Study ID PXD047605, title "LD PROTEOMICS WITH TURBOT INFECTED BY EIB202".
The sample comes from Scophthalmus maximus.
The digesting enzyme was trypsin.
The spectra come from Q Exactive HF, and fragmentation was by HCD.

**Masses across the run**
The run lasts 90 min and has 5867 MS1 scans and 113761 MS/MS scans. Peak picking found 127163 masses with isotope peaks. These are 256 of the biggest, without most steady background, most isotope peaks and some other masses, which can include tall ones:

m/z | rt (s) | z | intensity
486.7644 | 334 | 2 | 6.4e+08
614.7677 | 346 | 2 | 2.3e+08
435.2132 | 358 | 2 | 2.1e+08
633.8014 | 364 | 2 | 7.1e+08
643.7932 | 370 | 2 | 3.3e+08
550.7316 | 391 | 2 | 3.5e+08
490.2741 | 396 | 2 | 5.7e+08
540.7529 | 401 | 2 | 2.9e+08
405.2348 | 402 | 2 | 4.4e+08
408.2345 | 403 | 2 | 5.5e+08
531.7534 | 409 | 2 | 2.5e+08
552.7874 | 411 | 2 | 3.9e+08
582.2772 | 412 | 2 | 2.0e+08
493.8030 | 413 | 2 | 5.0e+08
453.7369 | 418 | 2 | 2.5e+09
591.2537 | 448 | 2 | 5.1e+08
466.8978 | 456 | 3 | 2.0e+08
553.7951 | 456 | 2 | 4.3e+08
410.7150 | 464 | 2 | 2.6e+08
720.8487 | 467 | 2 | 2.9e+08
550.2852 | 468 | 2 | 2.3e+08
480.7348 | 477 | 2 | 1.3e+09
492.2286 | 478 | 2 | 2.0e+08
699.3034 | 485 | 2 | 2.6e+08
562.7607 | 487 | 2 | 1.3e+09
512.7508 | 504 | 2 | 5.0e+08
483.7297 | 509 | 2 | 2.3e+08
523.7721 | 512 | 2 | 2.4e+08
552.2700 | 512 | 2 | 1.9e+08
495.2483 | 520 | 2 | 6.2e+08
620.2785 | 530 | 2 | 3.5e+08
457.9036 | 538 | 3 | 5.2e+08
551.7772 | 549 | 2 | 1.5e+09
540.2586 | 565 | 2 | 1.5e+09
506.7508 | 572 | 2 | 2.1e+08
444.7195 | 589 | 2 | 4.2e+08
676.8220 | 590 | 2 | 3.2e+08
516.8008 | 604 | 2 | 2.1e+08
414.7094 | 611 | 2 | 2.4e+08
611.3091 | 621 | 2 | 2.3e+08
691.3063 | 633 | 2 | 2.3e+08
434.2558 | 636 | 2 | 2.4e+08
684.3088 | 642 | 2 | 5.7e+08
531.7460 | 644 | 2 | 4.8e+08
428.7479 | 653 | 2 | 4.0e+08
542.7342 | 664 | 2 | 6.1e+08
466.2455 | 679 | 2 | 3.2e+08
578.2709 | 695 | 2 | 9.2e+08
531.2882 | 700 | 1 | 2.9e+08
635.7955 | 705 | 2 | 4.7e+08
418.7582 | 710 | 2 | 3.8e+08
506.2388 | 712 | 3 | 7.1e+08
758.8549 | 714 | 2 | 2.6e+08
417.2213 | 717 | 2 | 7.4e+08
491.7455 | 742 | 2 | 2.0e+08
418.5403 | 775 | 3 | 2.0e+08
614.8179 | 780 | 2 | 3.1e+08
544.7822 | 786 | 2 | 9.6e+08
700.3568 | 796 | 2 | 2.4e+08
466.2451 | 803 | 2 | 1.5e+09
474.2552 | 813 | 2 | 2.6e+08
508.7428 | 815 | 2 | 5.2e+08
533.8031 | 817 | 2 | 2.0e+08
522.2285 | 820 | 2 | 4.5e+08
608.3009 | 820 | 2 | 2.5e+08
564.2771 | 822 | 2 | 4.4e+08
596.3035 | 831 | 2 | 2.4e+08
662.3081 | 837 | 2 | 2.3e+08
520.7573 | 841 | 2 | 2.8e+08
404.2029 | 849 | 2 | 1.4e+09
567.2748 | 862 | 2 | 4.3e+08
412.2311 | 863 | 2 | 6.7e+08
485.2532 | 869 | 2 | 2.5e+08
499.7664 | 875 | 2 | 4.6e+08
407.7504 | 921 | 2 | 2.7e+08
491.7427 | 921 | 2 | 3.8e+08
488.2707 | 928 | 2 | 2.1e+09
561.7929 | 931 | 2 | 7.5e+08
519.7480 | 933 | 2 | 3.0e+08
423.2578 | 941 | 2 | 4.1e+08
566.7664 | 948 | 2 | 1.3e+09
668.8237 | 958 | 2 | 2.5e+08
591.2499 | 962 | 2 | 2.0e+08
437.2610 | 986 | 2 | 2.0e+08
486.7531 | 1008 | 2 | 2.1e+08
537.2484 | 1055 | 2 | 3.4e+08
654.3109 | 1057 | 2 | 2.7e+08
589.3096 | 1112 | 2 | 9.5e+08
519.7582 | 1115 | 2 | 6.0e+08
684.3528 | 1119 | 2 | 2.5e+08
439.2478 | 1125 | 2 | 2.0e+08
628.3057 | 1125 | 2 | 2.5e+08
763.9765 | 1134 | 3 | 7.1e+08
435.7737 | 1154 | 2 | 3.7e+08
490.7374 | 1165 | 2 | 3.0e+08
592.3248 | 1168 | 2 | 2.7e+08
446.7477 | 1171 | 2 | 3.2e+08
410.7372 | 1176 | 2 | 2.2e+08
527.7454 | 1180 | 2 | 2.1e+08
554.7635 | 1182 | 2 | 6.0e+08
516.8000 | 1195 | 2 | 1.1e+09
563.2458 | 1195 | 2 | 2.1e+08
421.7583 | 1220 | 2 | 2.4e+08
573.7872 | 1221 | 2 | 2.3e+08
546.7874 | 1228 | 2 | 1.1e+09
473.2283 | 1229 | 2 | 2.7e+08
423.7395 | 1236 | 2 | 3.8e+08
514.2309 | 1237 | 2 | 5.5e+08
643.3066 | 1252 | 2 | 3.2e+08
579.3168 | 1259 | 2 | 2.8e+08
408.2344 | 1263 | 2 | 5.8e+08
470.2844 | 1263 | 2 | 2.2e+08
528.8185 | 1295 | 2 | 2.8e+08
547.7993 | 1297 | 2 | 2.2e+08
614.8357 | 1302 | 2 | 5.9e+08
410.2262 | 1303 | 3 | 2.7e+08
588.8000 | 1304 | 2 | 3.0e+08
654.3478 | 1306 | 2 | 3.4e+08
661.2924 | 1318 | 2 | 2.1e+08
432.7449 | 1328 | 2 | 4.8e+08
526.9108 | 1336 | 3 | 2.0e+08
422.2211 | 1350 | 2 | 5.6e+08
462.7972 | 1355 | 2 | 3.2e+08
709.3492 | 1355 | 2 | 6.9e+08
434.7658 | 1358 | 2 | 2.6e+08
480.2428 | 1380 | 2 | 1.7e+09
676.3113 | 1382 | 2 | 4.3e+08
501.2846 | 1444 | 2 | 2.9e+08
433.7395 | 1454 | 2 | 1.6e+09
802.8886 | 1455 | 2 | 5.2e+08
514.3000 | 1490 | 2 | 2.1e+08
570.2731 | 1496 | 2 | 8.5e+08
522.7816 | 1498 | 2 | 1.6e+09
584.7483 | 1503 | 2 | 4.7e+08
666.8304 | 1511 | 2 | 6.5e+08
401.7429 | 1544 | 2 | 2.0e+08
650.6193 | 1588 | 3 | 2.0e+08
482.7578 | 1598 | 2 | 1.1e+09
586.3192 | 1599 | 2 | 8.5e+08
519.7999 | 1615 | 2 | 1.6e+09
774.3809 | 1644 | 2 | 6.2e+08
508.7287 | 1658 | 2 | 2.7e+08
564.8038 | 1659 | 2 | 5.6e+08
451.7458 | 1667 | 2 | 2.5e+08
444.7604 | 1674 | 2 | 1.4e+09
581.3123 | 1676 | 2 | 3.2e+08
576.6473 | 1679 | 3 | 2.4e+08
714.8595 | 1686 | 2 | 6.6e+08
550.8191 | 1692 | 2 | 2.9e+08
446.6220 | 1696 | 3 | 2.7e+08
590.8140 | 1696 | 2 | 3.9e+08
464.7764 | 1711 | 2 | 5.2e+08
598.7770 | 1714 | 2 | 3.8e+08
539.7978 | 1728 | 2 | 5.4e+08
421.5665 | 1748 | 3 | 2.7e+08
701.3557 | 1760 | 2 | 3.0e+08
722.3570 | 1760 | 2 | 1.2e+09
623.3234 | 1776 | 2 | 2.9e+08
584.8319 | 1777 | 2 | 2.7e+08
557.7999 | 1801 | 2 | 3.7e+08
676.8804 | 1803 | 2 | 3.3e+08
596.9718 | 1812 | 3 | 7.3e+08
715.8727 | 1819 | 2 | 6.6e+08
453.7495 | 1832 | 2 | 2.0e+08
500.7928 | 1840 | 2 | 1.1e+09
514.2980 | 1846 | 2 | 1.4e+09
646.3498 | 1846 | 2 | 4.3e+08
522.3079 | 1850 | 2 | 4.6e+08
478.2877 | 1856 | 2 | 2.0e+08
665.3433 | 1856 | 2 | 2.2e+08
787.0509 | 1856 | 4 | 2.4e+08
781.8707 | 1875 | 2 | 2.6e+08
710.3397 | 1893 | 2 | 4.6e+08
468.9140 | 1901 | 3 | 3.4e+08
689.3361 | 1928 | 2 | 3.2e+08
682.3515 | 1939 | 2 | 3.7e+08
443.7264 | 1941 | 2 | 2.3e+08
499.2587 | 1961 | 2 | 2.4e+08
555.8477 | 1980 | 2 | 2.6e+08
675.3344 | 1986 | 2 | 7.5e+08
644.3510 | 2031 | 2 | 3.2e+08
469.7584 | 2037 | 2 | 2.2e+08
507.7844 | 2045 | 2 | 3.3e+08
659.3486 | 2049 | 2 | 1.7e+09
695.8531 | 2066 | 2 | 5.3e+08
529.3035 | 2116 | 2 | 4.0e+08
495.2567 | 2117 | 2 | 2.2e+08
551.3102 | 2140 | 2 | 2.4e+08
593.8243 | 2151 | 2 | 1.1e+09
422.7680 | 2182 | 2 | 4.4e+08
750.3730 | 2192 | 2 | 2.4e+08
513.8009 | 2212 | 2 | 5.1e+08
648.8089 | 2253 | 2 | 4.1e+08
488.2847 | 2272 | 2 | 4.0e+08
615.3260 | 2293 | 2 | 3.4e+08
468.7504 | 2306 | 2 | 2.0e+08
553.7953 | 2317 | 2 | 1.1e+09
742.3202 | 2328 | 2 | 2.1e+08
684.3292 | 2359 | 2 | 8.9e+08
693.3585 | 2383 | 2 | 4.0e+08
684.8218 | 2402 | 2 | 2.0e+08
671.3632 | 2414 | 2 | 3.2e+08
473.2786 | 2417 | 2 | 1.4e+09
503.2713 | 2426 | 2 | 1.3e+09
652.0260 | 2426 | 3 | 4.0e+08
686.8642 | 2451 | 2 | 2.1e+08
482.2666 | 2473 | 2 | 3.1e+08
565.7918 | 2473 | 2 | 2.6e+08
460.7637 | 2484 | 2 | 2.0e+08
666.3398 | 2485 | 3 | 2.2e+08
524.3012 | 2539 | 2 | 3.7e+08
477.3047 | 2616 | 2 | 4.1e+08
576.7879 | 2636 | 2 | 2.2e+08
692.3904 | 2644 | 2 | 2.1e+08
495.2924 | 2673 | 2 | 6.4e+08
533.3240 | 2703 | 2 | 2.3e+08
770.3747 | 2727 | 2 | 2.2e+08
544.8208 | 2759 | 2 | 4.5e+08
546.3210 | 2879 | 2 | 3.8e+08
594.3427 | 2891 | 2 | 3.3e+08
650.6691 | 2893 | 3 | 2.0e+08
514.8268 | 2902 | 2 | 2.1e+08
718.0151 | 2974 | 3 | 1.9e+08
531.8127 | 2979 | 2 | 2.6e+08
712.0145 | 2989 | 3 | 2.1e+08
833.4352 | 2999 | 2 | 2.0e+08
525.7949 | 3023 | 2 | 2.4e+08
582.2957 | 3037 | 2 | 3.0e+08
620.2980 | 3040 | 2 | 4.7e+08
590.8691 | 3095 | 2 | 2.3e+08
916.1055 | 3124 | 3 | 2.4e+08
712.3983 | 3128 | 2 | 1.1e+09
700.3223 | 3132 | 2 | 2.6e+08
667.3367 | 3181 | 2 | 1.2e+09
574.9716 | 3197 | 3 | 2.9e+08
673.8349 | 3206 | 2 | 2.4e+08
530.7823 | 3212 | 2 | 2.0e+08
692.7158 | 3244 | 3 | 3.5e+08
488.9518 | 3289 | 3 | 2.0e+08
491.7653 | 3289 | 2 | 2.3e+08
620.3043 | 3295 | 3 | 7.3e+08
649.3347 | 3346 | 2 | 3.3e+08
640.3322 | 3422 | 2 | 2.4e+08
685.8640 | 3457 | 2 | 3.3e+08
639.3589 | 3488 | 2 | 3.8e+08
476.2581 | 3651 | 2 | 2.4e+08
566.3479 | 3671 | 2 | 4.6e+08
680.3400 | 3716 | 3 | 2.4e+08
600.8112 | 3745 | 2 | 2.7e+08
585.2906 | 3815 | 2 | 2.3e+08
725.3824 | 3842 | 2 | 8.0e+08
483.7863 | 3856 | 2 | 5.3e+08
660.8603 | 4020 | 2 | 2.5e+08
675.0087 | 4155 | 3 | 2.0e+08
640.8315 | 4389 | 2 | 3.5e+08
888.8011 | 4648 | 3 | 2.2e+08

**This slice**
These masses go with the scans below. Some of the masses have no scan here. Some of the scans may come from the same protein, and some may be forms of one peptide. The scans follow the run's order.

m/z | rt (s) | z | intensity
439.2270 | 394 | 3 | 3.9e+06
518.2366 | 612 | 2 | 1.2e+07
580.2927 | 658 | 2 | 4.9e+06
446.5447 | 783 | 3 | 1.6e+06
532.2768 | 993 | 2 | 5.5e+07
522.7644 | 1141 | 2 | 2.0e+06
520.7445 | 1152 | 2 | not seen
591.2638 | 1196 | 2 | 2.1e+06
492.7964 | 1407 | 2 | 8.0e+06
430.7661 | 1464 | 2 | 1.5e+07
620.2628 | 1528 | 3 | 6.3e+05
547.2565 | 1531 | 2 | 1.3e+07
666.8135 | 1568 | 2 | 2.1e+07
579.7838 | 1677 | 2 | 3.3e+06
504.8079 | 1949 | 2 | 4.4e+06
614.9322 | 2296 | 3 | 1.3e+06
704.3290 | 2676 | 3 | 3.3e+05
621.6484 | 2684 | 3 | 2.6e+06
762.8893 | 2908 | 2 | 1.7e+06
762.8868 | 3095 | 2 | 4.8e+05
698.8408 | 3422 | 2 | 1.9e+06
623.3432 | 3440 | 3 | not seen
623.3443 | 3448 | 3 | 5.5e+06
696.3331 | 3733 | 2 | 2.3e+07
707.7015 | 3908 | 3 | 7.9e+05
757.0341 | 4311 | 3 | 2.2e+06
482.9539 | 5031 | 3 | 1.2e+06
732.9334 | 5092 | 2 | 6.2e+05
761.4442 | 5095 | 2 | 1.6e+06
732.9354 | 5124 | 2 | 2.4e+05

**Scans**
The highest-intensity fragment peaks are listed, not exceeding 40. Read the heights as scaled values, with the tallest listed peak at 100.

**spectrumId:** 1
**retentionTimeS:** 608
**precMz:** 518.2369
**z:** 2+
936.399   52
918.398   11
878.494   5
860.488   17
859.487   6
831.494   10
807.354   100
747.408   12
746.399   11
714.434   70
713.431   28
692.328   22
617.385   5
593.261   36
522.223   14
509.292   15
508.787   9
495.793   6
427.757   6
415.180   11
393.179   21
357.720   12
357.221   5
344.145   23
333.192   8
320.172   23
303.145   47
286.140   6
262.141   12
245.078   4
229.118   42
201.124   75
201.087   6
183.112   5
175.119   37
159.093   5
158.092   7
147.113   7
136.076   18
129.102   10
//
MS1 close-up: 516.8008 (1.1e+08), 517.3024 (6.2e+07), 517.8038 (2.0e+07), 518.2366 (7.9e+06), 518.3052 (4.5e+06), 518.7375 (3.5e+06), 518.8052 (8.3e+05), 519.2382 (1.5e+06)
Matches: {"VEDVAEMDK": "99%"}
From: Alpha-1,4 glucan phosphorylase (F2P81_003108, A0A2U9CHR3)
Assigned peaks:
129.102: y(1)-H2O
147.113: y(1)
201.087: internal-AE
201.124: a(2)
229.118: b(2)
245.078: internal-ED
262.141: y(2)
286.140: internal-DVA
344.145: b(3)
393.179: y(3)
415.180: internal-EDVA
522.223: y(4)
593.261: y(5)
692.328: y(6)
807.354: y(7)
936.399: y(8)

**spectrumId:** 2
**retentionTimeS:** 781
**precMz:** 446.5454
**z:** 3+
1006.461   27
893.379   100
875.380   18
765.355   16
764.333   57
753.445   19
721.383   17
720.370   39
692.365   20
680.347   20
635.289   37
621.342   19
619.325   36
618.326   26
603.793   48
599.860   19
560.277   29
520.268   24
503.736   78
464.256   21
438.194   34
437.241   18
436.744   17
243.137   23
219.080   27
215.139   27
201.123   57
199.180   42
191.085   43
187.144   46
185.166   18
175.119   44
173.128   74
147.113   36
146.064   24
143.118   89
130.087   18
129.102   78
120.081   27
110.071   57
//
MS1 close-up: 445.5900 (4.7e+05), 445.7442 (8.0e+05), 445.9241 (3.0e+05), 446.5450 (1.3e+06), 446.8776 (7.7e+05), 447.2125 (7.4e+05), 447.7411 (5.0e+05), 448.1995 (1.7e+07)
Matches: {"MSLIEEDGC(cam)KR": "99%"}
From: Alpha-1,4 glucan phosphorylase (F2P81_003108, A0A2U9CHR3)
Assigned peaks:
175.119: y(1)
191.085: a(2)
219.080: b(2)
503.736: y(8)++
520.268: y(4)
560.277: y(9)++
603.793: y(10)++
635.289: y(5)
764.333: y(6)
875.380: b(8)
893.379: y(7)
1006.461: y(8)

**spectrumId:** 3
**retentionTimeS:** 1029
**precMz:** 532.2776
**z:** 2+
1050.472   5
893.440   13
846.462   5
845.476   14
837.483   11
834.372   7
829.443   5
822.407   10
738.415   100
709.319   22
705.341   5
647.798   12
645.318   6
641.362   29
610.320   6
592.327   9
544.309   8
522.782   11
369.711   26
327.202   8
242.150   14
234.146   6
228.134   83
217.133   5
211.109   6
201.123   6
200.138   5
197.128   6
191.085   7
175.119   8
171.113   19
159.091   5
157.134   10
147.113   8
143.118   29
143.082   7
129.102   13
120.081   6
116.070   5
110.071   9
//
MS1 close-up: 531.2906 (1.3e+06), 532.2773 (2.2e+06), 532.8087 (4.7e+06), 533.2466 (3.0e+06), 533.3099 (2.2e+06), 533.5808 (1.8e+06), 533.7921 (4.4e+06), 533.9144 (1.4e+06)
Matches: {"GLAINM(ox)VDSK": "99%"}
From: RNA helicase (LOC118309035, A0A8D3A2V1)
Assigned peaks:
129.102: y(1)-H2O
143.118: a(2)
147.113: y(1)
171.113: b(2)
234.146: y(2)
242.150: b(3)
645.318: y(6)-CH4SO
709.319: y(6)
822.407: y(7)
829.443: y(8)-CH4SO
893.440: y(8)

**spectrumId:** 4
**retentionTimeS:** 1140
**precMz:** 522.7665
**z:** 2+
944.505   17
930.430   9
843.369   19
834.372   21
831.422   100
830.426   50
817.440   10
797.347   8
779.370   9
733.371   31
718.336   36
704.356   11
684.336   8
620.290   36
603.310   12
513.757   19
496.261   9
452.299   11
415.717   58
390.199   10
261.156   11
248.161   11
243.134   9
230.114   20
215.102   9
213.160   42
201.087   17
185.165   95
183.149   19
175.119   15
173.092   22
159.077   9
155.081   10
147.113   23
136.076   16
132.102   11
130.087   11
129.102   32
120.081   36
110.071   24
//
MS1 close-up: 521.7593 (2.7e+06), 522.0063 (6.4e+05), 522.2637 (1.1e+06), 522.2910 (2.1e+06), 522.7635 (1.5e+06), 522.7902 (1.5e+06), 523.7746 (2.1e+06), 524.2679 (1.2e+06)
Matches: {"(ac)-ATPLTDQEK": "65%"}
From: Alpha-1,4 glucan phosphorylase (F2P81_003108, A0A2U9CHR3), if the peptide is right
Assigned peaks:
129.102: y(1)-H2O
130.087: y(1)-NH3
147.113: y(1)
215.102: b(2)
415.717: y(7)++
513.757: prec-H2O++
620.290: y(5)
733.371: y(6)
830.426: y(7)

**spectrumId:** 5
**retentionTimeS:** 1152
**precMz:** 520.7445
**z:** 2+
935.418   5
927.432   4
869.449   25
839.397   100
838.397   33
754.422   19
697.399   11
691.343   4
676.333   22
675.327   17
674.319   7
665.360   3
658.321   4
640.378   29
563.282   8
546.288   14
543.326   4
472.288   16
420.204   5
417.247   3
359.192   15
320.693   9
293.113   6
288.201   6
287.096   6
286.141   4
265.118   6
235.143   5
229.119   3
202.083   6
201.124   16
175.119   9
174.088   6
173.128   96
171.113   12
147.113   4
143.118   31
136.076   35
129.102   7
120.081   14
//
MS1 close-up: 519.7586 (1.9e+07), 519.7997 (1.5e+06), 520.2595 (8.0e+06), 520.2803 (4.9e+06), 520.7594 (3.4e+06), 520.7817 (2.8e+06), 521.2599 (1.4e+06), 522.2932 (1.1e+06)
Matches: {"NSFQGFPDK as its M+1 isotope": "90%"}
From: Alpha-1,4 glucan phosphorylase (F2P81_003108, A0A2U9CHR3)
Assigned peaks:
120.081: F immonium
129.102: y(1)-H2O
147.113: y(1)
174.088: a(2)
202.083: b(2)
359.192: y(3)
563.282: y(5)
674.319: y(6)-NH3
675.327: y(6)-NH3 isotope
691.343: y(6)

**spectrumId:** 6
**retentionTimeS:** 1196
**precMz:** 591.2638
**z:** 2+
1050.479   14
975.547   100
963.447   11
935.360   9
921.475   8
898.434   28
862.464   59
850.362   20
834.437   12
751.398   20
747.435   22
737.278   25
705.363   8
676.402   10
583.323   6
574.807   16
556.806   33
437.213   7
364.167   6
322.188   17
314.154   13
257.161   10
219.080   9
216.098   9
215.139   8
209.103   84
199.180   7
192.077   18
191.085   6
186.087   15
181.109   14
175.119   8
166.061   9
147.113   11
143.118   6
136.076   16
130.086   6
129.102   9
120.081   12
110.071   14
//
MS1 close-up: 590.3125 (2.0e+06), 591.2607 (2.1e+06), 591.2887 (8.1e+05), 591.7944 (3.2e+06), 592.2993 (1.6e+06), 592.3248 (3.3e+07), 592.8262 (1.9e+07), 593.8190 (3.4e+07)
Relative to scan 2, the neutral mass is about 156.10 Da lighter. Recurring here: that scan's b(2). Moved by the same mass: that scan's y(4) to 364.167 (y(3) here), y(7) to 737.278 (y(6) here), y(8) to 850.362 (y(7) here).
Matches: {"MSLIEEDGC(cam)K": "99%"}
From: Alpha-1,4 glucan phosphorylase (F2P81_003108, A0A2U9CHR3)
Assigned peaks:
129.102: y(1)-H2O
130.086: y(1)-NH3
147.113: y(1)
191.085: a(2)
219.080: b(2)
314.154: b(3)-H2O
364.167: y(3)
737.278: y(6)
850.362: y(7)
963.447: y(8)
1050.479: y(9)

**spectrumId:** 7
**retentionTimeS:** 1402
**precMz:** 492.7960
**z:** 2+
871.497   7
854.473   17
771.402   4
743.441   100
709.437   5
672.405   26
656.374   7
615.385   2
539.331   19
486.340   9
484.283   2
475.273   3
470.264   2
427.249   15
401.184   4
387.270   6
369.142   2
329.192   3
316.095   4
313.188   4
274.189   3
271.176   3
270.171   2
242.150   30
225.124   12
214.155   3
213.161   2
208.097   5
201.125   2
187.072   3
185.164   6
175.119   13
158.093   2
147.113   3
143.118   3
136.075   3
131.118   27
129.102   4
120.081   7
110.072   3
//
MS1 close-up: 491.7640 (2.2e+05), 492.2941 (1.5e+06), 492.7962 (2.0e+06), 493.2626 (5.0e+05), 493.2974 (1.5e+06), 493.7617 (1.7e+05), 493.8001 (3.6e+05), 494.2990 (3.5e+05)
Matches: {"LQAGEVLVR": "99%"}
From: Vesicle amine transport 1 (VAT1, A0A8D3BD16)
Assigned peaks:
158.093: y(1)-NH3
175.119: y(1)
185.164: internal-VL-CO
187.072: internal-GE
213.161: internal-VL
214.155: a(2)
225.124: b(2)-NH3
242.150: b(2)
274.189: y(2)
313.188: b(3)
387.270: y(3)
427.249: y(8)-H2O++
484.283: prec-NH3++
486.340: y(4)
615.385: y(5)
672.405: y(6)
743.441: y(7)
854.473: y(8)-NH3
871.497: y(8)

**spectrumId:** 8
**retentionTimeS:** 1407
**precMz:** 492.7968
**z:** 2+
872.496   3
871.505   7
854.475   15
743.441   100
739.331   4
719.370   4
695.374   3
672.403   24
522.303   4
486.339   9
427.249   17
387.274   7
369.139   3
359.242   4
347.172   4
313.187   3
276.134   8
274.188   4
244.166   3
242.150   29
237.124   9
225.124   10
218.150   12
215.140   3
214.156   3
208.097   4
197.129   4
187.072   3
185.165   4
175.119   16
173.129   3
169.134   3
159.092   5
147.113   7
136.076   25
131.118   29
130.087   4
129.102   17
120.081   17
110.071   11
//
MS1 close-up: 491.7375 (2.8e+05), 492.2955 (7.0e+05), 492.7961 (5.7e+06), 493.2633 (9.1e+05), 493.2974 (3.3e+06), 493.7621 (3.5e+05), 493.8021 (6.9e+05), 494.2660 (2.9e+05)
The same precursor as scan 7 and at about the same time. Recurring here: that scan's b(3), y(1), y(2), y(3), y(4), y(6), y(7) and y(8).
Matches: {"LQAGEVLVR": "99%"}
From: Vesicle amine transport 1 (VAT1, A0A8D3BD16)
Assigned peaks:
175.119: y(1)
187.072: internal-GE
214.156: a(2)
225.124: b(2)-NH3
242.150: b(2)
274.188: y(2)
313.187: b(3)
387.274: y(3)
427.249: y(8)-H2O++
486.339: y(4)
672.403: y(6)
743.441: y(7)
854.475: y(8)-NH3
871.505: y(8)

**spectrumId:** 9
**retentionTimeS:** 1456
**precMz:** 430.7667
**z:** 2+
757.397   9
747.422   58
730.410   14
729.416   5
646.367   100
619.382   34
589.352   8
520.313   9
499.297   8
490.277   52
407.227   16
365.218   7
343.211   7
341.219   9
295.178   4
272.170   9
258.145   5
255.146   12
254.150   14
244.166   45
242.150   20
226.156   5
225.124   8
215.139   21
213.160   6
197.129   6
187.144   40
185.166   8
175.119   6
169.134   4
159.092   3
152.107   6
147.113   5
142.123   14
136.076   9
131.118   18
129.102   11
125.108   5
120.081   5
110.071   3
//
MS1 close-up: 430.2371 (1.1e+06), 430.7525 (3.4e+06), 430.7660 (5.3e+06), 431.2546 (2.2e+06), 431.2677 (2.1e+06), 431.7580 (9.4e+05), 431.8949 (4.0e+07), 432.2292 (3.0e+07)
Matches: {"IQVLYPK": "99%"}
From: Alpha-1,4 glucan phosphorylase (F2P81_003108, A0A2U9CHR3)
Assigned peaks:
129.102: y(1)-H2O
136.076: Y immonium
147.113: y(1)
225.124: b(2)-NH3
226.156: y(2)-H2O
242.150: b(2)
244.166: y(2)
341.219: b(3)
407.227: y(3)
520.313: y(4)
619.382: y(5)
730.410: y(6)-NH3

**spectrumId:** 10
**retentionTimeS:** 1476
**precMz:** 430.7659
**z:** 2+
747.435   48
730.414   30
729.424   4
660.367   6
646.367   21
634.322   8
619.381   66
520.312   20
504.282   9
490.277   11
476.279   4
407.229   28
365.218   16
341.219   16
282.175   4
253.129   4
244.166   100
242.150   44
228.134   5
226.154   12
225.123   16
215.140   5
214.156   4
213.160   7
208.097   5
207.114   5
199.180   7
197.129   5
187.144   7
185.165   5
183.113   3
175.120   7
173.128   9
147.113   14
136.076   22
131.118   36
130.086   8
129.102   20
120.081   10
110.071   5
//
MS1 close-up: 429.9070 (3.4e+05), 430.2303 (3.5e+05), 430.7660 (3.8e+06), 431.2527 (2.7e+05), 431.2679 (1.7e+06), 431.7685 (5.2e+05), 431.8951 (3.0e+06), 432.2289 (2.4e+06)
Same precursor as scan 9 and at about the same time. Shared peaks include that scan's b(2), b(3), y(1), y(2), y(3), y(4) and y(5).
Matches: {"IQVLYPK": "99%"}
From: Alpha-1,4 glucan phosphorylase (F2P81_003108, A0A2U9CHR3)
Assigned peaks:
129.102: y(1)-H2O
130.086: y(1)-NH3
136.076: Y immonium
147.113: y(1)
185.165: internal-VL-CO
213.160: internal-VL
214.156: a(2)
225.123: b(2)-NH3
226.154: y(2)-H2O
228.134: internal-QV
242.150: b(2)
244.166: y(2)
341.219: b(3)
407.229: y(3)
504.282: internal-QVLY
520.312: y(4)
619.381: y(5)
730.414: y(6)-NH3
747.435: y(6)

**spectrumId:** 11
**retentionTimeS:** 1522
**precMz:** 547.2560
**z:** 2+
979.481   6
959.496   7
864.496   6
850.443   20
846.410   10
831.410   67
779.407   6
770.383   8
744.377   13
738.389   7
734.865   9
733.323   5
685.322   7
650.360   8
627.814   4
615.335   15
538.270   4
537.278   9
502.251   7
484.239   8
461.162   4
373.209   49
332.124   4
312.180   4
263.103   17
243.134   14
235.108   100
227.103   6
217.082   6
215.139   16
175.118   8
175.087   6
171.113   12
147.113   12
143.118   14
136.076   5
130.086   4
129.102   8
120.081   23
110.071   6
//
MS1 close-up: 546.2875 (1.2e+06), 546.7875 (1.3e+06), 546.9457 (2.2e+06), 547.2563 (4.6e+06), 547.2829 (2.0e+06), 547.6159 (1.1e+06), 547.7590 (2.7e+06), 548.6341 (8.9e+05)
Matches: {"DFSELEPEK": "99%"}
From: Alpha-1,4 glucan phosphorylase (F2P81_003108, A0A2U9CHR3)
Assigned peaks:
120.081: F immonium
129.102: y(1)-H2O
130.086: y(1)-NH3
147.113: y(1)
217.082: internal-SE
227.103: internal-EP
235.108: a(2)
263.103: b(2)
332.124: b(3)-H2O
373.209: y(3)
461.162: b(4)-H2O
484.239: y(4)-H2O
502.251: y(4)
615.335: y(5)
744.377: y(6)
831.410: y(7)
Apparently also in the isolation window: LEAEIAQYR/2 at m/z 546.79, with y(1) 175.118, b(2) 243.134, y(4) 537.278, y(5) 650.360, y(6) 779.407, y(7) 850.443, y(8) 979.481

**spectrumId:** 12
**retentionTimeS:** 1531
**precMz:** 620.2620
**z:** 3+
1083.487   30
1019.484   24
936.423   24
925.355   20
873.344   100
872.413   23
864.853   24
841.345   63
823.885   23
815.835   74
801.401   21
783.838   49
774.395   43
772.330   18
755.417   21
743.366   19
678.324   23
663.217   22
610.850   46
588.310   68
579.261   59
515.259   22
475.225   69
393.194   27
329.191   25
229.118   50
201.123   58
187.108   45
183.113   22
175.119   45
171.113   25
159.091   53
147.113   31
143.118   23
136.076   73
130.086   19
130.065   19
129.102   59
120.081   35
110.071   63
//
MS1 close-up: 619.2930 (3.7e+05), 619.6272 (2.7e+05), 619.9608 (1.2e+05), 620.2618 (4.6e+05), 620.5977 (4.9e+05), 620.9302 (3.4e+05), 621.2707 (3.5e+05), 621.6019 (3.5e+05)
Matches: {"IDSC(cam)YHFEEVADAM(ox)R": "99%"}
From: Vesicle amine transport 1 (VAT1, A0A8D3BD16)
Assigned peaks:
110.071: H immonium
120.081: F immonium
136.076: Y immonium
143.118: internal-VA-CO
171.113: internal-VA
175.119: y(1)
201.123: a(2)
229.118: b(2)
393.194: y(3)
515.259: y(5)-CH4SO
579.261: y(5)
678.324: y(6)
772.330: y(12)++
783.838: y(13)-CH4SO++
815.835: y(13)++
864.853: y(14)-NH3++
872.413: y(8)-CH4SO
873.344: y(14)++
936.423: y(8)
1019.484: y(9)-CH4SO
1083.487: y(9)

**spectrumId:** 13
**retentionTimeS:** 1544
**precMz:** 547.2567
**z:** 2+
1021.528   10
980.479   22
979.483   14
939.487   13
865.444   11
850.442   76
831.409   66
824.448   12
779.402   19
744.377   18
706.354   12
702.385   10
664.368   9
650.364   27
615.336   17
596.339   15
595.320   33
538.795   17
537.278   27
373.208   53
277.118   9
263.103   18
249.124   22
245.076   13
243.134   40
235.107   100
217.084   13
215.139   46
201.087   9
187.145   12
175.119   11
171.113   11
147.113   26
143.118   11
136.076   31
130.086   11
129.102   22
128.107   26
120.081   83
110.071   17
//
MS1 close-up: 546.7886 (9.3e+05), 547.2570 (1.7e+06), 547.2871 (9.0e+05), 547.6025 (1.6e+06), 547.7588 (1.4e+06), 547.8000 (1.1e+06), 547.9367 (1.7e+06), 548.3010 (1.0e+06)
The same precursor as scan 11 and at about the same time. Shared peaks include scan 11's b(2), y(1), y(3), y(5), y(6) and y(7).
Matches: {"DFSELEPEK": "99%"}
From: Alpha-1,4 glucan phosphorylase (F2P81_003108, A0A2U9CHR3)
Assigned peaks:
120.081: F immonium
129.102: y(1)-H2O
130.086: y(1)-NH3
147.113: y(1)
235.107: a(2)
263.103: b(2)
373.208: y(3)
615.336: y(5)
744.377: y(6)
831.409: y(7)
Apparently also in the isolation window: LEAEIAQYR/2 at m/z 546.79, with y(1) 175.119, b(2) 243.134, y(4) 537.278, y(5) 650.364, y(6) 779.402, y(7) 850.442, y(8) 979.483

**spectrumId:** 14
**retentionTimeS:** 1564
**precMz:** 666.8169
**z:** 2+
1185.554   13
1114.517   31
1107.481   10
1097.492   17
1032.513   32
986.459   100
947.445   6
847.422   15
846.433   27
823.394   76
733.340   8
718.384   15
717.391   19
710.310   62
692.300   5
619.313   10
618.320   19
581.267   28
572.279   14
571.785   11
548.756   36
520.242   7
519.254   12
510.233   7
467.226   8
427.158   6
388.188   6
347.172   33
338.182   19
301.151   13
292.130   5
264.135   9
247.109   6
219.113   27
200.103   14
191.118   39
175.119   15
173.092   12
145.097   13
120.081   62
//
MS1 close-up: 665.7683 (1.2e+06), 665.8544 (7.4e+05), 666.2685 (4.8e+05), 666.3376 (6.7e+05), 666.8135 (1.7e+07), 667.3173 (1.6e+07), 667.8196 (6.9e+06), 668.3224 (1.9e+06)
Matches: {"FAQYLENEYR": "99%"}
From: Alpha-1,4 glucan phosphorylase (F2P81_003108, A0A2U9CHR3)
Assigned peaks:
120.081: F immonium
175.119: y(1)
191.118: a(2)
200.103: internal-AQ
219.113: b(2)
264.135: internal-QY-CO
292.130: internal-QY
338.182: y(2)
347.172: b(3)
467.226: y(3)
510.233: b(4)
520.242: internal-YLEN
548.756: y(8)-H2O++
581.267: y(4)
692.300: y(5)-H2O
710.310: y(5)
823.394: y(6)
986.459: y(7)
1097.492: y(8)-NH3
1114.517: y(8)
1185.554: y(9)
Apparently also in the isolation window: TAQWEVVTENR/2 at m/z 666.83, with b(2) 173.092, b(3) 301.151, y(4) 519.254, y(5) 618.320, y(6) 717.391, y(7) 846.433, y(8) 1032.513

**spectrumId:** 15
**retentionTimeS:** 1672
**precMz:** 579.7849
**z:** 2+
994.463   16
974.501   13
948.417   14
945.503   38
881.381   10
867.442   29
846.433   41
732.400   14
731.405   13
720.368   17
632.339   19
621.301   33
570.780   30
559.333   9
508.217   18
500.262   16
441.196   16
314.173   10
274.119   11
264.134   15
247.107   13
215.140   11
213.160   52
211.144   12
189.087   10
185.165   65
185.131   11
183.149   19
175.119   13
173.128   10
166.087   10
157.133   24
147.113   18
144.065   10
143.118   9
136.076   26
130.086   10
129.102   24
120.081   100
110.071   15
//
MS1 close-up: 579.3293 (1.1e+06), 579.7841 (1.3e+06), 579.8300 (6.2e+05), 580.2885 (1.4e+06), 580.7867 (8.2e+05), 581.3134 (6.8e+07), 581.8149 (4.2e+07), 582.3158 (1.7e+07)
Matches: {"QYFVLC(cam)NSK": "99%"}
From: RNA helicase (LOC118309035, A0A8D3A2V1)
Assigned peaks:
120.081: F immonium
129.102: y(1)-H2O
130.086: y(1)-NH3
136.076: Y immonium
147.113: y(1)
264.134: a(2)
274.119: b(2)-H2O
508.217: y(4)
570.780: prec-H2O++
621.301: y(5)
720.368: y(6)
867.442: y(7)

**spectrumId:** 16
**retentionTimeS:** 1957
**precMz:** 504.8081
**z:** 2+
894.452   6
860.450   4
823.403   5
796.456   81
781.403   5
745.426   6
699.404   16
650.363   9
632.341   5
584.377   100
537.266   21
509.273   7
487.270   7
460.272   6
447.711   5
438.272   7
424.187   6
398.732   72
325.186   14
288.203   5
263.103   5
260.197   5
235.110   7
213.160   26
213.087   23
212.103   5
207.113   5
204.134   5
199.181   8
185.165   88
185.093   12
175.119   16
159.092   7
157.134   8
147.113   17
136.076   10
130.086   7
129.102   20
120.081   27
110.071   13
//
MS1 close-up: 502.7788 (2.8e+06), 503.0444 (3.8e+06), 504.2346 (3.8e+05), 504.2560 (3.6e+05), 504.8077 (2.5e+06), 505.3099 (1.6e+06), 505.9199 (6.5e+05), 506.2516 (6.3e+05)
Matches: {"IVPDPNIIK": "85%"}
From: RNA helicase (LOC118309035, A0A8D3A2V1)
Assigned peaks:
129.102: y(1)-H2O
130.086: y(1)-NH3
147.113: y(1)
185.093: internal-PD-CO
185.165: a(2)
212.103: internal-PN
213.087: internal-PD
213.160: b(2)
260.197: y(2)
325.186: internal-PNI
398.732: y(7)++
438.272: internal-PNII
537.266: internal-PDPNI
584.377: y(5)
699.404: y(6)
796.456: y(7)

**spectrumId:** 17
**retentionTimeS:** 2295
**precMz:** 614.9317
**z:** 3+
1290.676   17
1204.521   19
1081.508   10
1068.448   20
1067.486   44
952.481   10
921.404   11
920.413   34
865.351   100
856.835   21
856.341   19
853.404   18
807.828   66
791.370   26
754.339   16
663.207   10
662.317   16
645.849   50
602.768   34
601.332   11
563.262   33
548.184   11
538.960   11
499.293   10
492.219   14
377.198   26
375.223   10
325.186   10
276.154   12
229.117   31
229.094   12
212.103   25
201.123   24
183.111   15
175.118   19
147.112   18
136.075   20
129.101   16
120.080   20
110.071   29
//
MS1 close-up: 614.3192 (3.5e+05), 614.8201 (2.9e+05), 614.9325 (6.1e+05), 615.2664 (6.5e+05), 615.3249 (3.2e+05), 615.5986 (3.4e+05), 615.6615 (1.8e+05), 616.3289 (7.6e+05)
Against scan 12, the neutral mass is about 15.99 Da lighter. Recurring here: that scan's b(2) and y(1). Shifted by that mass, divided by the ion's charge: that scan's y(3) to 377.198, y(5) to 563.262, y(8) to 920.413, y(9) to 1067.486, y(13)++ to 807.828.
Matches: {"IDSC(cam)YHFEEVADAMR": "99%"}
From: Vesicle amine transport 1 (VAT1, A0A8D3BD16)
Assigned peaks:
110.071: H immonium
120.080: F immonium
136.075: Y immonium
175.118: y(1)
201.123: a(2)
229.117: b(2)
377.198: y(3)
492.219: y(4)
563.262: y(5)
602.768: y(10)++
662.317: y(6)
791.370: y(7)
807.828: y(13)++
856.341: y(14)-H2O++
856.835: y(14)-NH3++
865.351: y(14)++
920.413: y(8)
1067.486: y(9)
1204.521: y(10)

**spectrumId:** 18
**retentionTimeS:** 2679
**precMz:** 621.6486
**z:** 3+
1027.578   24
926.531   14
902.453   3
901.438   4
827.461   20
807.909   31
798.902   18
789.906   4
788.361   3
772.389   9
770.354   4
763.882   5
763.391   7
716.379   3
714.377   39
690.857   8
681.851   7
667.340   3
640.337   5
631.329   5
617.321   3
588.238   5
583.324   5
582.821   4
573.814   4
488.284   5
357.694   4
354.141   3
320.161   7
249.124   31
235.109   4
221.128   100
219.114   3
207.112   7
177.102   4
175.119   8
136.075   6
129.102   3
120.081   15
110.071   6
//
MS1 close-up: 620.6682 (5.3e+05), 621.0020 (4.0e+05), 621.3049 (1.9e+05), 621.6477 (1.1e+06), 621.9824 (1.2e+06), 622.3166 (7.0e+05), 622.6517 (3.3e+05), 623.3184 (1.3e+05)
Matches: {"TFAYTN(deam)HTVLPEALER": "98%"}
From: Alpha-1,4 glucan phosphorylase (F2P81_003108, A0A2U9CHR3)
Assigned peaks:
110.071: H immonium
120.081: F immonium
136.075: Y immonium
175.119: y(1)
207.112: internal-AY-CO
219.114: internal-FA
221.128: a(2)
235.109: internal-AY
249.124: b(2)
320.161: b(3)
354.141: internal-TN(deam)H
357.694: y(6)++
488.284: y(4)
573.814: y(10)-H2O++
582.821: y(10)++
583.324: y(10)++ isotope
617.321: y(5)
631.329: y(11)-H2O++
640.337: y(11)++
681.851: y(12)-H2O++
690.857: y(12)++
714.377: y(6)
763.391: y(13)-H2O++
763.882: y(13)-NH3++
772.389: y(13)++
798.902: y(14)-H2O++
807.909: y(14)++
827.461: y(7)
926.531: y(8)
1027.578: y(9)

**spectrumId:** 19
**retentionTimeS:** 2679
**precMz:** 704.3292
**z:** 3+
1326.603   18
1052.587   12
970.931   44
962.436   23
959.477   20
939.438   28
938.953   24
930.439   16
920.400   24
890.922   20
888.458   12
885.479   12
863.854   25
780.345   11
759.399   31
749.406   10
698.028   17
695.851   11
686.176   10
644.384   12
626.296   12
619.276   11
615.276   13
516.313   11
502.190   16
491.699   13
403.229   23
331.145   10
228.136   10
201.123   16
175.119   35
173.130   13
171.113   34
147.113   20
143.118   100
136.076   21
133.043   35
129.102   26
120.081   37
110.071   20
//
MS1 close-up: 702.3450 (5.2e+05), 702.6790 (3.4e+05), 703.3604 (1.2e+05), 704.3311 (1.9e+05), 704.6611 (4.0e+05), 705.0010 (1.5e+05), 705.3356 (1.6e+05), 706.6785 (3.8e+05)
Matches: {"AVC(cam)GFHLGYM(ox)AEDQLIDR": "99%"}
From: Vesicle amine transport 1 (VAT1, A0A8D3BD16)
Assigned peaks:
110.071: H immonium
120.081: F immonium
133.043: C(cam) immonium
136.076: Y immonium
143.118: a(2)
171.113: b(2)
175.119: y(1)
331.145: b(3)
403.229: y(3)
502.190: internal-C(cam)GFH
516.313: y(4)
626.296: y(10)-H2O++
759.399: y(6)
890.922: y(15)++
959.477: y(8)
962.436: y(16)-NH3++
970.931: y(16)++
1326.603: y(11)

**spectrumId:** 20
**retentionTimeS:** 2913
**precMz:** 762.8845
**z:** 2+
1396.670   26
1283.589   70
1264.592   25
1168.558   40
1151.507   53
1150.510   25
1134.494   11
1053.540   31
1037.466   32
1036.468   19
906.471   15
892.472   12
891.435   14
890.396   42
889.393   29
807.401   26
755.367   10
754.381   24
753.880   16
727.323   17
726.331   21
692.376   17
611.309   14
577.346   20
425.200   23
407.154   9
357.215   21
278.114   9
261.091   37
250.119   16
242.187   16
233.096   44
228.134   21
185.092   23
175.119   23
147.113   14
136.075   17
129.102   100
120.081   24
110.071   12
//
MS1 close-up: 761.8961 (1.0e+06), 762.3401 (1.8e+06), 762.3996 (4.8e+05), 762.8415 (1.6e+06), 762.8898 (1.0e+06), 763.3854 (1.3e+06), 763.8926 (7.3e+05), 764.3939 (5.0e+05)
Matches: {"KLN(deam)DFVDDAAFIR": "99%"}
From: Alpha-1,4 glucan phosphorylase (F2P81_003108, A0A2U9CHR3)
Assigned peaks:
120.081: F immonium
175.119: y(1)
242.187: b(2)
357.215: b(3)
577.346: y(5)
692.376: y(6)
753.880: prec-H2O++
754.381: prec-NH3++
807.401: y(7)
906.471: y(8)
1053.540: y(9)
1168.558: y(10)
1283.589: y(11)
1396.670: y(12)

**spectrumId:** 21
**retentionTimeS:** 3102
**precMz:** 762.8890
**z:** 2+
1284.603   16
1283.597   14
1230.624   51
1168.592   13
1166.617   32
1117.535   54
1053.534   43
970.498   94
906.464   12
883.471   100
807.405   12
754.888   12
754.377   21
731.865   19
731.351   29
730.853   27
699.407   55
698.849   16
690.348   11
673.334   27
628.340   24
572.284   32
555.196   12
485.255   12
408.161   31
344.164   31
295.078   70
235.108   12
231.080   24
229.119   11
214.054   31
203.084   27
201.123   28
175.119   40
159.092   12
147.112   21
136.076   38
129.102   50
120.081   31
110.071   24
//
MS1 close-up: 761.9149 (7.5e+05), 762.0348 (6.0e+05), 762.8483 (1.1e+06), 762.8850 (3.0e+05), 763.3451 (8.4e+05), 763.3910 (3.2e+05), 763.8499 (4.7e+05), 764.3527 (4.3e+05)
The same precursor as scan 20, but 3 min later. Shared peaks include scan 20's y(1), y(7), y(8), y(9) and y(11).
Matches: {"KLN(deam)DFVDDAAFIR": "90%"}
From: Alpha-1,4 glucan phosphorylase (F2P81_003108, A0A2U9CHR3)
Assigned peaks:
120.081: F immonium
175.119: y(1)
698.849: y(12)++
754.377: prec-NH3++
807.405: y(7)
906.464: y(8)
1053.534: y(9)
1283.597: y(11)
1284.603: y(11) isotope

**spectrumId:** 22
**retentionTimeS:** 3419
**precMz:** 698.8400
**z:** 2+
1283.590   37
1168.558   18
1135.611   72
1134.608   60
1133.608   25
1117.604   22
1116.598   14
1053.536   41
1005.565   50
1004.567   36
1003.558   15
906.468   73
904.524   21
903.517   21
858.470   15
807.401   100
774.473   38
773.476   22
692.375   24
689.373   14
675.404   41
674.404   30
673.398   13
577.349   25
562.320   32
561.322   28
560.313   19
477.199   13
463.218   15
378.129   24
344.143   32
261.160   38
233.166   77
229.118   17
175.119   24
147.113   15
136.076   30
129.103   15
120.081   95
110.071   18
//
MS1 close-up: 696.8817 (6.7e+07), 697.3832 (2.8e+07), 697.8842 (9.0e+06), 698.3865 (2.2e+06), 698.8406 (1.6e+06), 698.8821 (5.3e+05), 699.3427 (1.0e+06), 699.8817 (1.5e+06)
Relative to scan 20, the neutral mass is about 128.09 Da lighter. Shared peaks include that scan's y(1), y(5), y(6), y(7), y(8), y(9), y(10) and y(11).
Matches: {"LN(deam)DFVDDAAFIR": "99%"}
From: Alpha-1,4 glucan phosphorylase (F2P81_003108, A0A2U9CHR3)
Assigned peaks:
120.081: F immonium
175.119: y(1)
229.118: b(2)
344.143: b(3)
378.129: internal-N(deam)DF
477.199: internal-N(deam)DFV
560.313: y(5)-NH3
577.349: y(5)
692.375: y(6)
807.401: y(7)
906.468: y(8)
1053.536: y(9)
1168.558: y(10)
1283.590: y(11)

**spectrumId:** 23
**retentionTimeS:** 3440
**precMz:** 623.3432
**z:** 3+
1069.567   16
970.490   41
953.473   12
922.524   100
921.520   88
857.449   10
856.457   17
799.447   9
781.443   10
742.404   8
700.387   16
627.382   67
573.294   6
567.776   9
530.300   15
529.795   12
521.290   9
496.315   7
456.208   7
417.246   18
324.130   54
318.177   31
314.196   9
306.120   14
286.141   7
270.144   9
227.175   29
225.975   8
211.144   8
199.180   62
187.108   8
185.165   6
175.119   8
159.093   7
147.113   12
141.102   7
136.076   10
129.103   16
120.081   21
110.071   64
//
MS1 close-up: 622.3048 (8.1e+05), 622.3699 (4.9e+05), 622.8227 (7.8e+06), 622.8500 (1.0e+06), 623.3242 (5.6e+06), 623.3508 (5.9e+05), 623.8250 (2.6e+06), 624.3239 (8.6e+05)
Matches: {"LITSVADVVNNDPLVGNK": "99%"}
From: Alpha-1,4 glucan phosphorylase (F2P81_003108, A0A2U9CHR3)
Assigned peaks:
129.103: y(1)-H2O
147.113: y(1)
187.108: internal-SV
199.180: a(2)
211.144: internal-PL
227.175: b(2)
286.141: internal-VAD
314.196: y(6)++
318.177: y(3)
417.246: y(4)
496.315: b(5)-H2O
627.382: y(6)
700.387: b(7)
742.404: y(7)
781.443: b(8)-H2O
799.447: b(8)
856.457: y(8)
953.473: y(9)-NH3
970.490: y(9)
1069.567: y(10)

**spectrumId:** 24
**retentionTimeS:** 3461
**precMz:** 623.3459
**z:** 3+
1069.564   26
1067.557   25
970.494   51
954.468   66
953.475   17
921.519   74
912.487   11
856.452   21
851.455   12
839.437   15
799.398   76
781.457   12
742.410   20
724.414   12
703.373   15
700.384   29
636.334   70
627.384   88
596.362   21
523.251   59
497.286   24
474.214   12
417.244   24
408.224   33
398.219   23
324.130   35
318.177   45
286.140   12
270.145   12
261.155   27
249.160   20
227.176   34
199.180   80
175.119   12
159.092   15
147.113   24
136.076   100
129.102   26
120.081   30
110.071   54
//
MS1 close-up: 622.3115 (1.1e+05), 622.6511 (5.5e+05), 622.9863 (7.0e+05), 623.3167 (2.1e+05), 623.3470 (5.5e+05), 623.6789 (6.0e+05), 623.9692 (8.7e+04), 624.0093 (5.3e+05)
Same precursor as scan 23 and at about the same time. The peaks in common include that scan's y(1), y(3), y(4), y(6), y(7), y(8), y(9) and y(10).
Matches: {"LITSVADVVNNDPLVGNK": "90%"}
From: Alpha-1,4 glucan phosphorylase (F2P81_003108, A0A2U9CHR3)
Assigned peaks:
129.102: y(1)-H2O
147.113: y(1)
199.180: a(2)
227.176: b(2)
261.155: y(2)
286.140: internal-VAD
318.177: y(3)
417.244: y(4)
627.384: y(6)
700.384: b(7)
742.410: y(7)
856.452: y(8)
953.475: y(9)-NH3
970.494: y(9)
1069.564: y(10)
Apparently also in the isolation window: IFHVVQDDLYIDFGGK/3 at m/z 622.65, with b(3) 398.219, y(4) 408.224, b(4) 497.286, y(5) 523.251, y(6) 636.334, b(6) 724.414, y(7) 799.398, b(7) 839.437, y(8) 912.487, b(8) 954.468, b(9) 1067.557

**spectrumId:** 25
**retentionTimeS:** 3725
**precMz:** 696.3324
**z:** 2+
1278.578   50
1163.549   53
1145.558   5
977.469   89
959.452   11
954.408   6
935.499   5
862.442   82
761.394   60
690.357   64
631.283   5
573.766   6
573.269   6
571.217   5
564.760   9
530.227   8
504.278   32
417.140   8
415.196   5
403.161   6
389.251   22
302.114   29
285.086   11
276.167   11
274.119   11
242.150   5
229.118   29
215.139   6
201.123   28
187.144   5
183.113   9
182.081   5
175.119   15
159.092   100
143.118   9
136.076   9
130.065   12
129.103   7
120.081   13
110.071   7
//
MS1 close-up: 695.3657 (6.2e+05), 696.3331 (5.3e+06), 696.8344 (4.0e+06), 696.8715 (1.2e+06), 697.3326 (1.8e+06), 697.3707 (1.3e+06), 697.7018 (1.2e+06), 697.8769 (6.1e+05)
Matches: {"IDWDTAWDLTR": "99%"}
From: Alpha-1,4 glucan phosphorylase (F2P81_003108, A0A2U9CHR3)
Assigned peaks:
159.092: W immonium
175.119: y(1)
187.144: internal-LT-CO
201.123: a(2)
215.139: internal-LT
229.118: b(2)
274.119: internal-DW-CO
276.167: y(2)
302.114: internal-DW
389.251: y(3)
403.161: internal-WDT
415.196: b(3)
417.140: internal-DWD
504.278: y(4)
530.227: b(4)
573.269: y(9)-H2O++
573.766: y(9)-NH3++
690.357: y(5)
761.394: y(6)
862.442: y(7)
959.452: y(8)-H2O
977.469: y(8)
1163.549: y(9)
1278.578: y(10)

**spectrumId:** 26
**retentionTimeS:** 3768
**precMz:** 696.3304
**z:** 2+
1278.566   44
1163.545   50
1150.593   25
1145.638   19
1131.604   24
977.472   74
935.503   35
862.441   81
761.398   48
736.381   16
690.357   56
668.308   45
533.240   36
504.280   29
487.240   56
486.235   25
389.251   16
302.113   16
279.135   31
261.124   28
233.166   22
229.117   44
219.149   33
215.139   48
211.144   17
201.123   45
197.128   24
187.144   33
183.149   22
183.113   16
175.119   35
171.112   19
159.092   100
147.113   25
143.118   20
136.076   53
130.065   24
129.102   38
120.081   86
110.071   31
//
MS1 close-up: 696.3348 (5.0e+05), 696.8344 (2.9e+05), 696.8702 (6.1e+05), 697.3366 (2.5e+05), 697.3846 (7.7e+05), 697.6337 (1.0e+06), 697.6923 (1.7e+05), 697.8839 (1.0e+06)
Same precursor as scan 25. Recurring here: that scan's y(3), y(4), y(5), y(6), y(7), y(8), y(9) and y(10).
Matches: {"IDWDTAWDLTR": "99%"}
From: Alpha-1,4 glucan phosphorylase (F2P81_003108, A0A2U9CHR3)
Assigned peaks:
159.092: W immonium
175.119: y(1)
187.144: internal-LT-CO
197.128: internal-LT-H2O
201.123: a(2)
215.139: internal-LT
229.117: b(2)
302.113: internal-DW
389.251: y(3)
486.235: internal-AWDL
504.280: y(4)
690.357: y(5)
761.398: y(6)
862.441: y(7)
977.472: y(8)
1163.545: y(9)
1278.566: y(10)

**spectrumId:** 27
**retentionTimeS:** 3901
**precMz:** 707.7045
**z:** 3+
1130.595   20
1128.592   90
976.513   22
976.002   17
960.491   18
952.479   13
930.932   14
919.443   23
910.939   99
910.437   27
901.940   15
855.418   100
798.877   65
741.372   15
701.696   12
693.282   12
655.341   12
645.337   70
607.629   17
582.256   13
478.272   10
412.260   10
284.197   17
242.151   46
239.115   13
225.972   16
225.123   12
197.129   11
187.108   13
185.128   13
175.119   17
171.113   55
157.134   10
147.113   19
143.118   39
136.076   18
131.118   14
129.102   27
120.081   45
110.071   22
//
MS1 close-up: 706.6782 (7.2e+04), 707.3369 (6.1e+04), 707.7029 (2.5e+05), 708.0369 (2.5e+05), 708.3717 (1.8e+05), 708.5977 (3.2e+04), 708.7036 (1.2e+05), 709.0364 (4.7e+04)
Matches: {"VAIQLN(deam)DTHPAMAIPELMR": "90%"}
From: Alpha-1,4 glucan phosphorylase (F2P81_003108, A0A2U9CHR3)
Assigned peaks:
110.071: H immonium
143.118: a(2)
157.134: internal-AI-CO
171.113: b(2)
175.119: y(1)
185.128: internal-AI
239.115: internal-TH
242.151: internal-IQ
284.197: b(3)
412.260: b(4)
645.337: y(5)
701.696: prec-H2O+++
741.372: y(13)++
798.877: y(14)++
855.418: y(15)++
910.437: y(16)-H2O++
910.939: y(16)-NH3++
919.443: y(16)++
960.491: y(8)
976.002: y(17)++
1128.592: y(10)

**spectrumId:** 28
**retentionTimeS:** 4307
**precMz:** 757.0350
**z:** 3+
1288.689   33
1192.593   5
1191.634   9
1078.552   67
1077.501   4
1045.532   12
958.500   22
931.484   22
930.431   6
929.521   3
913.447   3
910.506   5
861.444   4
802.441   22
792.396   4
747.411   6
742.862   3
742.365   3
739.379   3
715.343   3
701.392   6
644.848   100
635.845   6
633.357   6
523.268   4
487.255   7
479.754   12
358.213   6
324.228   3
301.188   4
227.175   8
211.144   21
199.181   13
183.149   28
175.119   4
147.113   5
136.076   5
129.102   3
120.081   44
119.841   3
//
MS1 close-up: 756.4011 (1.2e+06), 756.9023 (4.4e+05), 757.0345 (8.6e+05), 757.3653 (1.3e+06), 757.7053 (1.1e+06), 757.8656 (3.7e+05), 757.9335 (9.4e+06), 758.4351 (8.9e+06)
Matches: {"QVMDQITGGFFSPNNPELFK": "90%"}
From: Alpha-1,4 glucan phosphorylase (F2P81_003108, A0A2U9CHR3)
Assigned peaks:
120.081: F immonium
129.102: y(1)-H2O
147.113: y(1)
479.754: y(8)++
487.255: internal-PELF
523.268: y(9)++
633.357: y(5)
715.343: b(6)
747.411: y(6)
861.444: y(7)
930.431: b(9)
958.500: y(8)
1045.532: y(9)
1077.501: b(10)
1192.593: y(10)
Apparently also in the isolation window: ILPIFEGTNEILR/2 at m/z 757.93, with y(1) 175.119, b(2) 227.175, b(3) 324.228, y(7) 802.441, y(8) 931.484, y(9) 1078.552, y(10) 1191.634, y(11) 1288.689

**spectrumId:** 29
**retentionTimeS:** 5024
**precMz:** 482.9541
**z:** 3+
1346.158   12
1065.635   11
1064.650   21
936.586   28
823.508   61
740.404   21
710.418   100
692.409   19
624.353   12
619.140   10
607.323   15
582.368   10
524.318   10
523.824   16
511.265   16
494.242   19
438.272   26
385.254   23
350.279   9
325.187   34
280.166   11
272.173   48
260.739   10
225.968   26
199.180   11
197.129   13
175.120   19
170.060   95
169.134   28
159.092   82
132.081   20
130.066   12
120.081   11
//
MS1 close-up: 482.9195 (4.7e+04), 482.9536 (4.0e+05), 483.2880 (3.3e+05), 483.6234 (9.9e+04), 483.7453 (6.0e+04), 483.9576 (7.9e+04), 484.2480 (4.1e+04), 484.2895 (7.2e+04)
Matches: {"WPVQLLET(-h2o)LLPR": "70%", "WPVQLLE(-h2o)TLLPR": "20%"}
The site of the modification is ambiguous.
From: Alpha-1,4 glucan phosphorylase (F2P81_003108, A0A2U9CHR3)
Assigned peaks (best match):
159.092: W immonium
169.134: internal-PV-CO
175.120: y(1)
197.129: internal-PV
272.173: y(2)
325.187: internal-PVQ
385.254: y(3)
438.272: internal-PVQL
494.242: b(4)-NH3
511.265: b(4)
523.824: y(9)-H2O++
524.318: y(9)-NH3++
582.368: y(10)++
607.323: b(5)-NH3
624.353: b(5)
692.409: y(6)-H2O
710.418: y(6)
823.508: y(7)
936.586: y(8)
1064.650: y(9)

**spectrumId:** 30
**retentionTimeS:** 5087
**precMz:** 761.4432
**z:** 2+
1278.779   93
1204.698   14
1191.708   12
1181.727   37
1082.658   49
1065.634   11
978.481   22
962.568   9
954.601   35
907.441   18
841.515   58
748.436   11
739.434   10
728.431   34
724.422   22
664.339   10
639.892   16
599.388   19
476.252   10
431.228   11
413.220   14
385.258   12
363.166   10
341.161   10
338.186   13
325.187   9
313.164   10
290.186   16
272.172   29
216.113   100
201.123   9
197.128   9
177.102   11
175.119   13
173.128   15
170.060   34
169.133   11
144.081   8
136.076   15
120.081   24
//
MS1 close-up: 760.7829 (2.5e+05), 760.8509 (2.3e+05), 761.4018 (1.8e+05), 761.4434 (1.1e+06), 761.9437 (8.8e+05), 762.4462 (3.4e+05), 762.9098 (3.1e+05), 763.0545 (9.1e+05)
Matches: {"(cam)-WPVQLLETLLPR": "75%"}
From: Alpha-1,4 glucan phosphorylase (F2P81_003108, A0A2U9CHR3), if the peptide is right
Assigned peaks:
169.133: internal-PV-CO
175.119: y(1)
197.128: internal-PV
216.113: a(1)
272.172: y(2)
313.164: a(2)
325.187: internal-PVQ
341.161: b(2)
385.258: y(3)
599.388: y(5)
639.892: y(11)++
664.339: b(5)-NH3
728.431: y(6)
841.515: y(7)
954.601: y(8)
1065.634: y(9)-NH3
1082.658: y(9)
1181.727: y(10)
1278.779: y(11)

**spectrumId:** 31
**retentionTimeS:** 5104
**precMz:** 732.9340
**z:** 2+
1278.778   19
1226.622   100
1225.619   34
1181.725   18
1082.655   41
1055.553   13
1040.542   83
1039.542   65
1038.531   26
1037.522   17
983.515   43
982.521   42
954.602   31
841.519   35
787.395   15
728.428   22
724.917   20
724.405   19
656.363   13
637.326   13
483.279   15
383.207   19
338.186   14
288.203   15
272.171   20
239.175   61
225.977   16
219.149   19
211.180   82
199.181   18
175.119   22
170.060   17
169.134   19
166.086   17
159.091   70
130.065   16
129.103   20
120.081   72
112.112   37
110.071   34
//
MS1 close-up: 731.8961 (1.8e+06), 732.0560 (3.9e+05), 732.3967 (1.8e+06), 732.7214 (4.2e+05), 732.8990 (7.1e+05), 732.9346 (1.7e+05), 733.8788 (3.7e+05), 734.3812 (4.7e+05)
Matches: {"WPVQLLETLLPR": "99%"}
From: Alpha-1,4 glucan phosphorylase (F2P81_003108, A0A2U9CHR3)
Assigned peaks:
159.091: W immonium
175.119: y(1)
272.171: y(2)
383.207: b(3)
728.428: y(6)
841.519: y(7)
954.602: y(8)
1082.655: y(9)
1181.725: y(10)
1278.778: y(11)

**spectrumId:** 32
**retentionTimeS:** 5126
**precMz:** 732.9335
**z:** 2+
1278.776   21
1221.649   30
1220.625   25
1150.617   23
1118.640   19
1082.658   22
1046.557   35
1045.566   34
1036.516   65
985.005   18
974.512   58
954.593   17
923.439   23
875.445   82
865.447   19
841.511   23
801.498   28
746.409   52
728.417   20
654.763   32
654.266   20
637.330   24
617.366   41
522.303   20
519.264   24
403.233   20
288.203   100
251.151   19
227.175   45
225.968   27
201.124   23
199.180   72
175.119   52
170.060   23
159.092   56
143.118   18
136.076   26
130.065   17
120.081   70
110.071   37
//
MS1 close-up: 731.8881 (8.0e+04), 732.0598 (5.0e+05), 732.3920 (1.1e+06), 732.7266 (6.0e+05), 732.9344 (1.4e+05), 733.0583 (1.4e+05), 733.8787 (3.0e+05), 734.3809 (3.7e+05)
Same precursor as scan 31 and at about the same time. Shared peaks include scan 31's y(1), y(6), y(7), y(8), y(9) and y(11).
Matches: {"WPVQLLETLLPR": "98%"}
From: Alpha-1,4 glucan phosphorylase (F2P81_003108, A0A2U9CHR3)
Assigned peaks:
159.092: W immonium
175.119: y(1)
728.417: y(6)
841.511: y(7)
954.593: y(8)
1082.658: y(9)
1278.776: y(11)

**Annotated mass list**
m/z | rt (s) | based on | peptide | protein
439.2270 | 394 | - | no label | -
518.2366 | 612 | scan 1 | VEDVAEMDK | Alpha-1,4 glucan phosphorylase (A0A2U9CHR3)
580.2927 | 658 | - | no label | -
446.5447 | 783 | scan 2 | MSLIEEDGC(cam)KR | Alpha-1,4 glucan phosphorylase (A0A2U9CHR3)
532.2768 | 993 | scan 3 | GLAINM(ox)VDSK | RNA helicase (A0A8D3A2V1)
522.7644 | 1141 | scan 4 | (ac)-ATPLTDQEK (uncertain) | Alpha-1,4 glucan phosphorylase (A0A2U9CHR3), if the peptide is right
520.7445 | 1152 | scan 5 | NSFQGFPDK as its M+1 isotope | Alpha-1,4 glucan phosphorylase (A0A2U9CHR3)
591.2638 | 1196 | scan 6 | MSLIEEDGC(cam)K | Alpha-1,4 glucan phosphorylase (A0A2U9CHR3)
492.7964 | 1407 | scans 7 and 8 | LQAGEVLVR | VAT1
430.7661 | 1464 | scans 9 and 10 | IQVLYPK | Alpha-1,4 glucan phosphorylase (A0A2U9CHR3)
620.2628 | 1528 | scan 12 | IDSC(cam)YHFEEVADAM(ox)R | VAT1
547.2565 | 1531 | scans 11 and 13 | DFSELEPEK | Alpha-1,4 glucan phosphorylase (A0A2U9CHR3)
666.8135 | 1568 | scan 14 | FAQYLENEYR | Alpha-1,4 glucan phosphorylase (A0A2U9CHR3)
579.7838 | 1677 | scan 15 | QYFVLC(cam)NSK | RNA helicase (A0A8D3A2V1)
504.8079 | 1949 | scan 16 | IVPDPNIIK | RNA helicase (A0A8D3A2V1)
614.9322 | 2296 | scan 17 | IDSC(cam)YHFEEVADAMR | VAT1
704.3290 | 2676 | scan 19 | AVC(cam)GFHLGYM(ox)AEDQLIDR | VAT1
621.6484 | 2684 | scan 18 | TFAYTN(deam)HTVLPEALER | Alpha-1,4 glucan phosphorylase (A0A2U9CHR3)
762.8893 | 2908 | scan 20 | KLN(deam)DFVDDAAFIR | Alpha-1,4 glucan phosphorylase (A0A2U9CHR3)
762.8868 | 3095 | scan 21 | KLN(deam)DFVDDAAFIR | Alpha-1,4 glucan phosphorylase (A0A2U9CHR3)
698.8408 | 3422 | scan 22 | LN(deam)DFVDDAAFIR | Alpha-1,4 glucan phosphorylase (A0A2U9CHR3)
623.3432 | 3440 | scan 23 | LITSVADVVNNDPLVGNK | Alpha-1,4 glucan phosphorylase (A0A2U9CHR3)
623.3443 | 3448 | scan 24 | LITSVADVVNNDPLVGNK | Alpha-1,4 glucan phosphorylase (A0A2U9CHR3)
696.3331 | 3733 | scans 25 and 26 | IDWDTAWDLTR | Alpha-1,4 glucan phosphorylase (A0A2U9CHR3)
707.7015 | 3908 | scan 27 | VAIQLN(deam)DTHPAMAIPELMR | Alpha-1,4 glucan phosphorylase (A0A2U9CHR3)
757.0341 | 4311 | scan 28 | QVMDQITGGFFSPNNPELFK | Alpha-1,4 glucan phosphorylase (A0A2U9CHR3)
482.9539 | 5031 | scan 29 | WPVQLLET(-h2o)LLPR (site uncertain) | Alpha-1,4 glucan phosphorylase (A0A2U9CHR3)
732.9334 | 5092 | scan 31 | WPVQLLETLLPR | Alpha-1,4 glucan phosphorylase (A0A2U9CHR3)
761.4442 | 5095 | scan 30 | (cam)-WPVQLLETLLPR (uncertain) | Alpha-1,4 glucan phosphorylase (A0A2U9CHR3), if the peptide is right
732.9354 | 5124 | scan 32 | WPVQLLETLLPR | Alpha-1,4 glucan phosphorylase (A0A2U9CHR3)

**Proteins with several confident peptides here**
- Scans 1, 2, 5, 6, 9, 10, 11, 13, 14, 18, 20, 21, 22, 23, 24, 25, 26, 27, 28, 29, 31 and 32: 15 peptides of Alpha-1,4 glucan phosphorylase (F2P81_003108, A0A2U9CHR3). These scans cover residues 323-350, 358-368, 370-397, 413-419, 427-437, 469-477, 519-531, 544-553, 621-638, 714-722 and 739-758 of its 853 residues. Scans 4 and 30 may belong here too.
- Scans 3, 15 and 16: 3 peptides of RNA helicase (LOC118309035, A0A8D3A2V1). These scans cover residues 297-305, 318-326 and 446-455 of its 489 residues.
- Scans 7, 8, 12, 17 and 19: 3 peptides of Vesicle amine transport 1 (VAT1, A0A8D3BD16). These scans cover residues 76-84, 324-341 and 359-373 of its 436 residues.